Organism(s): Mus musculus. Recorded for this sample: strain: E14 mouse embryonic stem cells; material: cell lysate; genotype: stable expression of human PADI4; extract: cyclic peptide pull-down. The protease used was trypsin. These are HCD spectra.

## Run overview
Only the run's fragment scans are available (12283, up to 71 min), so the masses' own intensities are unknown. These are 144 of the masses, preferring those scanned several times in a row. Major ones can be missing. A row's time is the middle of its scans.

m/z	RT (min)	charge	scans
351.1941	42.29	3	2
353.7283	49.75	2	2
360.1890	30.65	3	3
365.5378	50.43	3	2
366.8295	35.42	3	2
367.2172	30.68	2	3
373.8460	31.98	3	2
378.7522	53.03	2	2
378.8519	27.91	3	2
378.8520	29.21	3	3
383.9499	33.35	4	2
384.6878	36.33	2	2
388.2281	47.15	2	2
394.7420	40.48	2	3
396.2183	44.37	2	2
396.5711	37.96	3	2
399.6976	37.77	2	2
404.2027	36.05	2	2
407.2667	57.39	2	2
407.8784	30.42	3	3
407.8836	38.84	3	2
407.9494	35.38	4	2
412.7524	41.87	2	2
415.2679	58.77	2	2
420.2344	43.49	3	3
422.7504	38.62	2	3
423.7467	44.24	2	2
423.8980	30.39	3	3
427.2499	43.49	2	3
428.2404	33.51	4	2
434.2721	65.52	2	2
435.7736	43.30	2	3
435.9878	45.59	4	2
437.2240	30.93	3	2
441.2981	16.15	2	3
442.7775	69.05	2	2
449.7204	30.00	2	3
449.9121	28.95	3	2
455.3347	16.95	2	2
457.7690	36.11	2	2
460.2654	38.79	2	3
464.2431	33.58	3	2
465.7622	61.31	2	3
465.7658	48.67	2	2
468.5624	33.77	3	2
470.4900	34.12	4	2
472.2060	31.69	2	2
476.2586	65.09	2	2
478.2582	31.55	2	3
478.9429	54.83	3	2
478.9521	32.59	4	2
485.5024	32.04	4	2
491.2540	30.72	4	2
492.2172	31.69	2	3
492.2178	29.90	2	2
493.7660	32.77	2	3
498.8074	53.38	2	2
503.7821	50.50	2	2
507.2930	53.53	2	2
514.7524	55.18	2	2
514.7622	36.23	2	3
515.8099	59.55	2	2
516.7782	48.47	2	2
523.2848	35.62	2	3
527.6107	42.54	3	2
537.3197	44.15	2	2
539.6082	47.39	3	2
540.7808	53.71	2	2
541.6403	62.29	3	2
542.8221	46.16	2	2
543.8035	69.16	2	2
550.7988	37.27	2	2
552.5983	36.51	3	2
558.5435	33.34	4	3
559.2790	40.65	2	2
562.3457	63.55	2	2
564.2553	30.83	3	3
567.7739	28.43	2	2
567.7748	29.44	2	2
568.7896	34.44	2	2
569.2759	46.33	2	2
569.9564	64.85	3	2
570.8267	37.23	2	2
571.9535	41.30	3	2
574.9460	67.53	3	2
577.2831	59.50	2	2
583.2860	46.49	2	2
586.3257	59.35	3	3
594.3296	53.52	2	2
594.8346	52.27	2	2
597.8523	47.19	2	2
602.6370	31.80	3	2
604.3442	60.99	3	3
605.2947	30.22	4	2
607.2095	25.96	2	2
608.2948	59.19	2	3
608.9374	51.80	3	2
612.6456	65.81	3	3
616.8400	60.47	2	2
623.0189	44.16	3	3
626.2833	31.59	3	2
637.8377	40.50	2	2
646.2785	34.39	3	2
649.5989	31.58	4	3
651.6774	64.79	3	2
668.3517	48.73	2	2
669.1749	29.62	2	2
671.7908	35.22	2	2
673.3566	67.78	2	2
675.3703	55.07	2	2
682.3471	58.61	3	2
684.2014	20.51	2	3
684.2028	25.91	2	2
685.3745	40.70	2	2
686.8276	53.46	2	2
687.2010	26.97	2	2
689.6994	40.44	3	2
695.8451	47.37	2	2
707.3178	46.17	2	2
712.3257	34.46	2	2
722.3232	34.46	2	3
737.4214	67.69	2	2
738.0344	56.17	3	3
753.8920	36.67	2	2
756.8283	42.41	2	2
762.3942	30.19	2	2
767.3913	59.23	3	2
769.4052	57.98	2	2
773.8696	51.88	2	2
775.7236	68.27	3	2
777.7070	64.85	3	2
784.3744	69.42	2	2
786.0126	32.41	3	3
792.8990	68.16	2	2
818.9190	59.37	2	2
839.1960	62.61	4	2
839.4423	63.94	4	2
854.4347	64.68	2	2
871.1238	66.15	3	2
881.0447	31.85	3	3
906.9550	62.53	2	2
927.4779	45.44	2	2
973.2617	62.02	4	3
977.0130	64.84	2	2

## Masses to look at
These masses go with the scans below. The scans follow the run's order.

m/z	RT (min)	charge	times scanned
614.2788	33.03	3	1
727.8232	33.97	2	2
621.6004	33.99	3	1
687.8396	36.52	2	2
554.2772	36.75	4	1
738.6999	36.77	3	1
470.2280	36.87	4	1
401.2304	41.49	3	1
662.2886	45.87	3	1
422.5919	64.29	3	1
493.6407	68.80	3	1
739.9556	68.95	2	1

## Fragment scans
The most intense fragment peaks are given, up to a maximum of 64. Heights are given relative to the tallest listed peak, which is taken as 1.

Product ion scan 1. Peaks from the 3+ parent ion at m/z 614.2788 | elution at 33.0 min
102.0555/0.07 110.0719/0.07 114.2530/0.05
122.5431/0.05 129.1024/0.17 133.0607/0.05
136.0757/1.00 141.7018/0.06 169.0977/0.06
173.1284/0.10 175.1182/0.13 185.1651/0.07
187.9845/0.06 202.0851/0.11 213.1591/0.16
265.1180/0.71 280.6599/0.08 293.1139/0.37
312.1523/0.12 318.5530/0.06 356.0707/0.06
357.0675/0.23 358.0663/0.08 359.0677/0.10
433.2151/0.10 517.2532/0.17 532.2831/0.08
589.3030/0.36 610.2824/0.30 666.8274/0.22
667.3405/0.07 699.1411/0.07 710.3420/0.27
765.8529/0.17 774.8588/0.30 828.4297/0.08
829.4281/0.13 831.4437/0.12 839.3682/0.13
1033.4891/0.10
Match: YEESLADSDNKGVNSGR (high, 99%)
Explained peaks: imm(E) at 102.0555, imm(Y) at 136.0757, y(1) at 175.1182, a(2) at 265.1180, b(2) at 293.1139, y(4) at 433.2151, y(10)++ at 517.2532, y(5) at 532.2831, y(6) at 589.3030, y(12)++ at 610.2824, y(13)++ at 666.8274, y(14)++ at 710.3420, y(15)-H2O++ at 765.8529, y(15)++ at 774.8588, y(8) at 831.4437, y(10) at 1033.4891

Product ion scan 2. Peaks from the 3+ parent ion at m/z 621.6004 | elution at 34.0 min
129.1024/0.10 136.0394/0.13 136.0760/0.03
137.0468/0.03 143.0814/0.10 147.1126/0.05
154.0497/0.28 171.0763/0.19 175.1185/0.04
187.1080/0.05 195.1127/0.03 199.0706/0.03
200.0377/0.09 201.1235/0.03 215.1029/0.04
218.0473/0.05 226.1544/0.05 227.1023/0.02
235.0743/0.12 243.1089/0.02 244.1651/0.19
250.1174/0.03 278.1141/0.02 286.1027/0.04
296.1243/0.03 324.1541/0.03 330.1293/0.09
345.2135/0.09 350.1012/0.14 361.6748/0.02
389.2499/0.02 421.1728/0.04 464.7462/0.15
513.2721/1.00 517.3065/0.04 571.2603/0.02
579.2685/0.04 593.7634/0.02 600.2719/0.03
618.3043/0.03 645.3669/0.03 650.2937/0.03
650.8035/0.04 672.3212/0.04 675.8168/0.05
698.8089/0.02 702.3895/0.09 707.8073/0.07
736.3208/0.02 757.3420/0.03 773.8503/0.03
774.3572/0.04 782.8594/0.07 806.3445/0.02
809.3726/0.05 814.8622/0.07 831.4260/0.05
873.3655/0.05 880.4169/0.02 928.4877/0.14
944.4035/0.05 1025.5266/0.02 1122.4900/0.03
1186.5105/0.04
Match: SM(ox)DVDLNQAHM(ox)EDTPK (high, 99%)
Explained peaks: y(1)-H2O at 129.1024, y(1) at 147.1126, b(2)-CH4SO at 171.0763, y(2)-H2O at 226.1544, b(2) at 235.0743, y(2) at 244.1651, b(3)-CH4SO at 286.1027, internal DVD at 330.1293, y(3) at 345.2135, b(3) at 350.1012, y(10)++ at 593.7634, y(11)-CH4SO++ at 618.3043, y(11)++ at 650.2937, y(6)-CH4SO at 672.3212, y(12)-CH4SO++ at 675.8168, y(12)-H2O++ at 698.8089, y(12)++ at 707.8073, y(6) at 736.3208, y(13)++ at 757.3420, y(14)-CH4SO++ at 782.8594, y(14)-NH3++ at 806.3445, y(7)-CH4SO at 809.3726, y(14)++ at 814.8622, y(7) at 873.3655, y(8)-CH4SO at 880.4169, y(8) at 944.4035, y(10) at 1186.5105
Probable co-eluting peptide: ESPPEGGAGATLR, 2+, precursor 621.31. Ions: y(1) at 175.1185, y(3) at 389.2499, y(5) at 517.3065, y(7) at 645.3669, y(8) at 702.3895, y(9) at 831.4260, y(10) at 928.4877

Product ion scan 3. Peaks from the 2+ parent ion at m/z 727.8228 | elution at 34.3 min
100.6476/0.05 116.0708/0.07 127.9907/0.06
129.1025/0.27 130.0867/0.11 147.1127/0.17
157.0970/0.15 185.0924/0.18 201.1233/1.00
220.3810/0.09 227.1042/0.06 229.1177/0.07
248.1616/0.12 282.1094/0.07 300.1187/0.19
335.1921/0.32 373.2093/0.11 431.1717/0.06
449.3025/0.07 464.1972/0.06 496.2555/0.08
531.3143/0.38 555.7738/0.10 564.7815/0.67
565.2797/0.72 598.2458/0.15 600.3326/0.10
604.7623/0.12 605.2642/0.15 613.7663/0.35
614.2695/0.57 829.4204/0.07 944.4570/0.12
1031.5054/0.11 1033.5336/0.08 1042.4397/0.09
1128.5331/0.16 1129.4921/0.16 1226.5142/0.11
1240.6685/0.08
Match: DIPSDTQS(ph)PVSTK (fairly high, 95%)
Explained peaks: y(1)-H2O at 129.1025, y(1)-NH3 at 130.0867, y(1) at 147.1127, internal PS-CO at 157.0970, internal PS at 185.0924, a(2) at 201.1233, b(2) at 229.1177, y(2) at 248.1616, internal PSD-H2O at 282.1094, internal PSD at 300.1187, y(3) at 335.1921, y(5) at 531.3143, y(11)-H3PO4++ at 564.7815, y(11)-H3PO4++ iso1 at 565.2797, y(6)-H3PO4 at 600.3326, y(11)-H2O++ at 604.7623, y(11)-NH3++ at 605.2642, y(11)++ at 613.7663, y(9)-H3PO4 at 944.4570, y(10)-H3PO4 at 1031.5054, y(9) at 1042.4397, y(11)-H3PO4 at 1128.5331, y(10) at 1129.4921, y(11) at 1226.5142

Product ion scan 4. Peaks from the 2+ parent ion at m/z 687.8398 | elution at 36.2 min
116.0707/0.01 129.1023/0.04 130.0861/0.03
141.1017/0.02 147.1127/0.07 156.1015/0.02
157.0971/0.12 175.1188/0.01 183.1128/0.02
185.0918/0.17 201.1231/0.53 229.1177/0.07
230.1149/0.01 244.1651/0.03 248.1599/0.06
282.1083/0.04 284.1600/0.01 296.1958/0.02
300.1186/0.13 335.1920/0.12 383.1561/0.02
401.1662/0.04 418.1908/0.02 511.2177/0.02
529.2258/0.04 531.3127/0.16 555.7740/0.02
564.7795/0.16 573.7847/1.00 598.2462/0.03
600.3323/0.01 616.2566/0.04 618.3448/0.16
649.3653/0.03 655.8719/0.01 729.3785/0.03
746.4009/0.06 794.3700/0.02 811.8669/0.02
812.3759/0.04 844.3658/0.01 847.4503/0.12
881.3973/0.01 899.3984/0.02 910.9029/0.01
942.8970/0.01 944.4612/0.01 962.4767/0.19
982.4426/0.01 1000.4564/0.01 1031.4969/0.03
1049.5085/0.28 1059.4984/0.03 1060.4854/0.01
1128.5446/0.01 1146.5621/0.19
Relative to scan 3, this peptide measures about 79.97 Da lighter. The peaks in common include scan 3's b(2), y(1), y(2), y(3) and y(5). Moved by the same mass, divided by the ion's charge: scan 3's y(9) to 962.4767, y(10) to 1049.5085, y(11) to 1146.5621, y(11)++ to 573.7847.
Match: DIPSDTQSPVSTK (high, 99%)
Explained peaks: y(1)-H2O at 129.1023, y(1)-NH3 at 130.0861, y(1) at 147.1127, internal PS-CO at 157.0971, internal PS at 185.0918, a(2) at 201.1231, b(2) at 229.1177, internal TQ at 230.1149, y(2) at 248.1599, internal PSD-H2O at 282.1083, internal SPV at 284.1600, internal PSD at 300.1186, y(3) at 335.1920, internal PSDT at 401.1662, internal PSDTQ at 529.2258, y(5) at 531.3127, y(11)-H2O++ at 564.7795, y(11)++ at 573.7847, y(6)-H2O at 600.3323, internal PSDTQS at 616.2566, y(6) at 618.3448, y(7)-NH3 at 729.3785, y(7) at 746.4009, b(8) at 844.3658, y(8) at 847.4503, y(9)-H2O at 944.4612, y(9) at 962.4767, y(10)-H2O at 1031.4969, y(10) at 1049.5085, y(11)-H2O at 1128.5446, y(11) at 1146.5621

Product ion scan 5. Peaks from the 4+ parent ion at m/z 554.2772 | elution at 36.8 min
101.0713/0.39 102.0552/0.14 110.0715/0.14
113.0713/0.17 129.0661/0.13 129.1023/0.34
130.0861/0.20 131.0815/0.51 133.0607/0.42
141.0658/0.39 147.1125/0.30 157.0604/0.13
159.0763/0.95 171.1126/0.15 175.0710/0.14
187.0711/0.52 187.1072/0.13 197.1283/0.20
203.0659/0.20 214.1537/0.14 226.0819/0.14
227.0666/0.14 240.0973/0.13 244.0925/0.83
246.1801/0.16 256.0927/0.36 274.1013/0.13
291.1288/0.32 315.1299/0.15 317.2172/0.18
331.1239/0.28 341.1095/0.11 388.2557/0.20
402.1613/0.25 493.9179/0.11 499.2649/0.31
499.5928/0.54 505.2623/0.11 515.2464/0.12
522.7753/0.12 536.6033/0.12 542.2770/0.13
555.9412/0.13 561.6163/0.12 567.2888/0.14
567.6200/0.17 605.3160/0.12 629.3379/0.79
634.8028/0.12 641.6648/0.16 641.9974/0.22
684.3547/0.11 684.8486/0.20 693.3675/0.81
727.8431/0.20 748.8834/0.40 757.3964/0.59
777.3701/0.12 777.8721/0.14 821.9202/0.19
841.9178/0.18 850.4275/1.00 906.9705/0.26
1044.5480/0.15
Match: ASDQLGEQQGRPFSSTHAAVK (high, 99%)
Explained peaks: imm(Q) at 101.0713, imm(E) at 102.0552, imm(H) at 110.0715, y(1)-H2O at 129.1023, y(1)-NH3 at 130.0861, a(2) at 131.0815, b(2)-H2O at 141.0658, y(1) at 147.1125, internal SS-H2O at 157.0604, b(2) at 159.0763, internal LG at 171.1126, internal SS at 175.0710, internal GE at 187.0711, internal SD at 203.0659, internal DQ at 244.0925, y(2) at 246.1801, b(3)-H2O at 256.0927, b(3) at 274.1013, internal GEQ at 315.1299, y(3) at 317.2172, internal SDQ at 331.1239, y(4) at 388.2557, b(4) at 402.1613, y(14)+++ at 505.2623, b(5) at 515.2464, y(10)++ at 522.7753, y(16)+++ at 567.2888, y(16)+++ iso1 at 567.6200, y(12)++ at 629.3379, y(13)-H2O++ at 684.3547, y(13)-NH3++ at 684.8486, y(13)++ at 693.3675, y(14)-NH3++ at 748.8834, y(14)++ at 757.3964, y(15)++ at 821.9202, y(16)-NH3++ at 841.9178, y(16)++ at 850.4275, y(17)++ at 906.9705, y(10) at 1044.5480

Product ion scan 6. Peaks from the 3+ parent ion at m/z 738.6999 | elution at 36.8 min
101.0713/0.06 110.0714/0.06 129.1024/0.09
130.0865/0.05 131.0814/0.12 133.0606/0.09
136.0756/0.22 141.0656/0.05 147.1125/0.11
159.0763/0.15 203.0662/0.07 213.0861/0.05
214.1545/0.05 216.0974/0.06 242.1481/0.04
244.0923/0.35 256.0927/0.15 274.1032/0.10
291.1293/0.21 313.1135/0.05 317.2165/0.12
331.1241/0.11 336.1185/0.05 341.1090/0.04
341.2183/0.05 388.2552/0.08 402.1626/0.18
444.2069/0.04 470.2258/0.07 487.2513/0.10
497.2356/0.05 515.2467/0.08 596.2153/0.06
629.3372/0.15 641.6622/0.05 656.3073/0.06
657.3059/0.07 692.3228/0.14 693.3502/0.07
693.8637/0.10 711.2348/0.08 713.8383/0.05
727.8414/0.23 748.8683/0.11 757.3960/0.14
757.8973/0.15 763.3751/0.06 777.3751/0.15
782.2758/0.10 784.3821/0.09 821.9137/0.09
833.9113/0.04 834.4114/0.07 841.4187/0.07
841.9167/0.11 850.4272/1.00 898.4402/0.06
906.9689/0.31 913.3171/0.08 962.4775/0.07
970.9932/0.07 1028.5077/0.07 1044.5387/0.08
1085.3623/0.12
The same neutral mass as scan 5, in a different charge state and at about the same time. The peaks in common include that scan's y(3), y(4), y(10), y(12)++, y(14)++, y(15)++, y(16)++ and y(17)++.
Match: ASDQLGEQQGRPFSSTHAAVK (high, 99%)
Explained peaks: imm(Q) at 101.0713, imm(H) at 110.0714, y(1)-H2O at 129.1024, y(1)-NH3 at 130.0865, a(2) at 131.0814, b(2)-H2O at 141.0656, y(1) at 147.1125, b(2) at 159.0763, internal SD at 203.0662, internal QL-CO at 214.1545, internal DQ-CO at 216.0974, internal QL at 242.1481, internal DQ at 244.0923, b(3)-H2O at 256.0927, b(3) at 274.1032, internal SDQ-H2O at 313.1135, y(3) at 317.2165, internal SDQ at 331.1241, y(4) at 388.2552, b(4) at 402.1626, internal SDQL at 444.2069, a(5) at 487.2513, b(5)-H2O at 497.2356, b(5) at 515.2467, y(12)++ at 629.3372, y(14)++ at 757.3960, y(14)++ iso1 at 757.8973, y(15)++ at 821.9137, y(16)-H2O++ at 841.4187, y(16)-NH3++ at 841.9167, y(16)++ at 850.4272, y(17)++ at 906.9689, y(18)-NH3++ at 962.4775, y(18)++ at 970.9932, y(19)++ at 1028.5077, y(10) at 1044.5387

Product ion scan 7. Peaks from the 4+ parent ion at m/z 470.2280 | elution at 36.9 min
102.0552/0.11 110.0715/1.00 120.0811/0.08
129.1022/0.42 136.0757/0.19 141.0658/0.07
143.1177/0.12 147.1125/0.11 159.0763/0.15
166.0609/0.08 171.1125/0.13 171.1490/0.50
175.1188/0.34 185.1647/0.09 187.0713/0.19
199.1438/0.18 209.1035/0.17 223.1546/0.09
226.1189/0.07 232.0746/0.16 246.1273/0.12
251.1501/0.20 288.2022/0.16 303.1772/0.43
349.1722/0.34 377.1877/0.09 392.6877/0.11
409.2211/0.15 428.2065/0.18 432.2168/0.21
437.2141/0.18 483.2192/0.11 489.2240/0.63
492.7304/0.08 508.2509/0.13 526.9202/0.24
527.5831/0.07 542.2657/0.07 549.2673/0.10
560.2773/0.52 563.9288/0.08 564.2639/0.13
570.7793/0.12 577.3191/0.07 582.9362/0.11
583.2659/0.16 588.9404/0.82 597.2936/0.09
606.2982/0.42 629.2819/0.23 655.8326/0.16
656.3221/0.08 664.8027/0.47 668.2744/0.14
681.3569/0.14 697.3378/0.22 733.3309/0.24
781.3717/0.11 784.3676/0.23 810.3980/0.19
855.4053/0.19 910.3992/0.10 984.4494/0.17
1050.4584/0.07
Match: IGELHAC(cam)IEASHQEQR (high, 99%)
Explained peaks: imm(E) at 102.0552, imm(H) at 110.0715, internal AS-H2O at 141.0658, a(2) at 143.1177, internal AS at 159.0763, b(2) at 171.1125, y(1) at 175.1188, internal GE at 187.0713, internal HA at 209.1035, internal LH-CO at 223.1546, internal AC(cam) at 232.0746, internal LH at 251.1501, y(2) at 303.1772, y(5)++ at 349.1722, y(6)++ at 392.6877, y(7)++ at 428.2065, y(3) at 432.2168, internal GELH at 437.2141, y(12)+++ at 489.2240, y(8)++ at 492.7304, y(13)+++ at 526.9202, y(4)-H2O at 542.2657, y(9)++ at 549.2673, y(4) at 560.2773, y(15)+++ at 588.9404, y(10)++ at 629.2819, y(11)++ at 664.8027, y(5) at 697.3378, y(12)++ at 733.3309, b(7) at 781.3717, y(6) at 784.3676, y(7) at 855.4053, y(8) at 984.4494

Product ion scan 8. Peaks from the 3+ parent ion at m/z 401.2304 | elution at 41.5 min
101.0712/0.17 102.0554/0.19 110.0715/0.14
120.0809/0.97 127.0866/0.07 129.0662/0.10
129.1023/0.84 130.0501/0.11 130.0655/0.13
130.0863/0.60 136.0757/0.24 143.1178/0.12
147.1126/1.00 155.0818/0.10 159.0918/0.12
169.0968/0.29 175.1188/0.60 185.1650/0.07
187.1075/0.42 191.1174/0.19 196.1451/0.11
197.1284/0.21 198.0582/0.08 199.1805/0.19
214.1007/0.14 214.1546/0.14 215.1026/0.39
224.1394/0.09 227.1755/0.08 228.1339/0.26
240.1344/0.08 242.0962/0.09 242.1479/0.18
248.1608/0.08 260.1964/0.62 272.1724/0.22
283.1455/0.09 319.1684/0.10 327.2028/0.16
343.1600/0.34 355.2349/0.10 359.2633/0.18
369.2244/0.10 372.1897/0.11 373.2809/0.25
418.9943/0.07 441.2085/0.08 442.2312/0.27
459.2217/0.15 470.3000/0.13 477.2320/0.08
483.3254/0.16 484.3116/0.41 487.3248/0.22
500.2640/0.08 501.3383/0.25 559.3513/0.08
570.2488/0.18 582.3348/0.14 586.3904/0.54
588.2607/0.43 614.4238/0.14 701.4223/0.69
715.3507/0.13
Match: KQDSEIQILK (high, 99%)
Explained peaks: imm(Q) at 101.0712, imm(E) at 102.0554, b(2)-H2O++ at 120.0809, y(1)-H2O at 129.1023, y(1)-NH3 at 130.0863, y(1) at 147.1126, b(2)-NH3 at 240.1344, y(2) at 260.1964, internal IQI at 355.2349, b(3) at 372.1897, y(3) at 373.2809, b(4)-H2O at 441.2085, b(4) at 459.2217, y(4)-H2O at 483.3254, y(4)-NH3 at 484.3116, y(4) at 501.3383, b(5)-H2O at 570.2488, b(5) at 588.2607, y(5) at 614.4238

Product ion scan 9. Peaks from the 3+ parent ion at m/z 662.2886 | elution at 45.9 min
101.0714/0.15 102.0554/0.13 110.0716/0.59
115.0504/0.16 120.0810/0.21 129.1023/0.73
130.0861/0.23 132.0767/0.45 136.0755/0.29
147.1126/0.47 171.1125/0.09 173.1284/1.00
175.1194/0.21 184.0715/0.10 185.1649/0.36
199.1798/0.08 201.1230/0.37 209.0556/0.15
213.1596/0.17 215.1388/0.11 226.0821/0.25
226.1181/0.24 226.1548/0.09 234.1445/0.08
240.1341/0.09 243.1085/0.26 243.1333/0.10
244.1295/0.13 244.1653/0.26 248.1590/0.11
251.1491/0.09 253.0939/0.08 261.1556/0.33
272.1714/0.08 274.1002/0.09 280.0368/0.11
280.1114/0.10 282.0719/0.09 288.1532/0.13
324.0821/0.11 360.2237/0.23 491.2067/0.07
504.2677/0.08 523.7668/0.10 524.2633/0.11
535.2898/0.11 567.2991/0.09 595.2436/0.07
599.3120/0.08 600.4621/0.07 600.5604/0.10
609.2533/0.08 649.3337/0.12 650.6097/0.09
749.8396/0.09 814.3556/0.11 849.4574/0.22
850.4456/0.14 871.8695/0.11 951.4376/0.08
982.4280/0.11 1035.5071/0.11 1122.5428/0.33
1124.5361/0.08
Match: no confident match

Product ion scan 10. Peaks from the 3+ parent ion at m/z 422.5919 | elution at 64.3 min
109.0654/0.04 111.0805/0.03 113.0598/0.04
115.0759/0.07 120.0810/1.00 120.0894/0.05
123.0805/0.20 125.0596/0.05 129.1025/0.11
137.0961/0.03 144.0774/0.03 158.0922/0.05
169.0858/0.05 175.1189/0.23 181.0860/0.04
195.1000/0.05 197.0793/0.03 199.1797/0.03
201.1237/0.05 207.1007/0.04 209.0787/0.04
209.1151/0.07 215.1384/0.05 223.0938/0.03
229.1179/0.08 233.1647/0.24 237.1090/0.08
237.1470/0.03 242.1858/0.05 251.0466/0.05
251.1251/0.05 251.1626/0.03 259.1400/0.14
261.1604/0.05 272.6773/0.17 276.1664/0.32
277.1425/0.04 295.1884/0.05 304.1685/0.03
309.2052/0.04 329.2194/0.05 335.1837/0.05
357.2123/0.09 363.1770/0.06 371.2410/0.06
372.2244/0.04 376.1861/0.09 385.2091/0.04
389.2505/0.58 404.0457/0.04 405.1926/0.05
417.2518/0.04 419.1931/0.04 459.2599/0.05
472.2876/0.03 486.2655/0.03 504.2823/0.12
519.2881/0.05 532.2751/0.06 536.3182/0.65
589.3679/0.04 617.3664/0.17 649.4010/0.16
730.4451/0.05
Match: LKDIFLFITR (high, 98%)
Explained peaks: imm(F) at 120.0810, y(1)-NH3 at 158.0922, y(1) at 175.1189, internal DI-CO at 201.1237, internal IT at 215.1384, internal DI at 229.1179, internal IF-CO at 233.1647, b(2) at 242.1858, y(2)-NH3 at 259.1400, internal IF at 261.1604, y(2) at 276.1664, a(3) at 329.2194, b(3) at 357.2123, y(3)-H2O at 371.2410, y(3)-NH3 at 372.2244, internal DIF at 376.1861, y(3) at 389.2505, y(8)-NH3++ at 504.2823, y(4)-NH3 at 519.2881, y(4) at 536.3182, a(5) at 589.3679, b(5) at 617.3664, y(5) at 649.4010, b(6) at 730.4451

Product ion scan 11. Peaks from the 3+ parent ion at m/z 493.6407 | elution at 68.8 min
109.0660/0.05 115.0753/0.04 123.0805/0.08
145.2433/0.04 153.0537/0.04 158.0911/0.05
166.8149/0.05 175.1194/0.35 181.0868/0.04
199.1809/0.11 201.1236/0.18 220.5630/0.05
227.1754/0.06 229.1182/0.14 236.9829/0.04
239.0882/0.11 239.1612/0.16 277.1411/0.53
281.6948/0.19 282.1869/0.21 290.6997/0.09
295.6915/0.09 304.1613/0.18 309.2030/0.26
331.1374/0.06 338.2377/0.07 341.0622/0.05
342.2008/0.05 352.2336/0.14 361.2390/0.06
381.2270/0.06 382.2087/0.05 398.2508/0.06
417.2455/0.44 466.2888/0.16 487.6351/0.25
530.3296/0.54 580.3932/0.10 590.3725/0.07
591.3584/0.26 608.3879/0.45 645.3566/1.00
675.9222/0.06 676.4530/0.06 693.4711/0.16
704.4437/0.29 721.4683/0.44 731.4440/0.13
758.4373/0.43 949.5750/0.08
Match: QLRPILLDLLER (high, 99%)
Explained peaks: y(1)-NH3 at 158.0911, y(1) at 175.1194, internal IL-CO at 199.1809, internal LD-CO at 201.1236, internal IL at 227.1754, internal LD at 229.1182, b(5)-H2O++ at 295.6915, y(2) at 304.1613, internal LLD at 342.2008, b(6)-H2O++ at 352.2336, b(6)++ at 361.2390, b(3)-NH3 at 381.2270, b(3) at 398.2508, y(3) at 417.2455, b(8)-H2O++ at 466.2888, parent-H2O+++ at 487.6351, y(4) at 530.3296, a(5) at 580.3932, b(5)-H2O at 590.3725, b(5)-NH3 at 591.3584, b(5) at 608.3879, y(5) at 645.3566, y(11)++ at 675.9222, b(6)-NH3 at 704.4437, b(6) at 721.4683, y(6) at 758.4373, b(8) at 949.5750

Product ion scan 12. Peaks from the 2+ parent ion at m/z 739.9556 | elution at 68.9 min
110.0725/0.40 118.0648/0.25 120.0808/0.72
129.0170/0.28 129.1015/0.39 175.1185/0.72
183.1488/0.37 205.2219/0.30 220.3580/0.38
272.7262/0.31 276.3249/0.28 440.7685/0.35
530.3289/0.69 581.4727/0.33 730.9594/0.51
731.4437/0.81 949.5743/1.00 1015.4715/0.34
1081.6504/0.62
The same neutral mass as scan 11, in a different charge state and at about the same time. The peaks in common include scan 11's b(8), y(1) and y(4).
Match: QLRPILLDLLER (fairly high, 90%)
Explained peaks: y(1) at 175.1185, y(4) at 530.3289, parent-H2O++ at 730.9594, parent-NH3++ at 731.4437, b(8) at 949.5743, y(9) at 1081.6504

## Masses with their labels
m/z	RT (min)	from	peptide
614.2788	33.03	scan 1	YEESLADSDNKGVNSGR
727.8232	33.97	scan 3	DIPSDTQS(ph)PVSTK
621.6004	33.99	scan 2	SM(ox)DVDLNQAHM(ox)EDTPK
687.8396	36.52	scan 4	DIPSDTQSPVSTK
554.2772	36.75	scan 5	ASDQLGEQQGRPFSSTHAAVK
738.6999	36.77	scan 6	ASDQLGEQQGRPFSSTHAAVK
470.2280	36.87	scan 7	IGELHAC(cam)IEASHQEQR
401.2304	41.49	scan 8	KQDSEIQILK
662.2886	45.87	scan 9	no label
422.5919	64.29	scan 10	LKDIFLFITR
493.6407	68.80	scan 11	QLRPILLDLLER
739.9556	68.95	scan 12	QLRPILLDLLER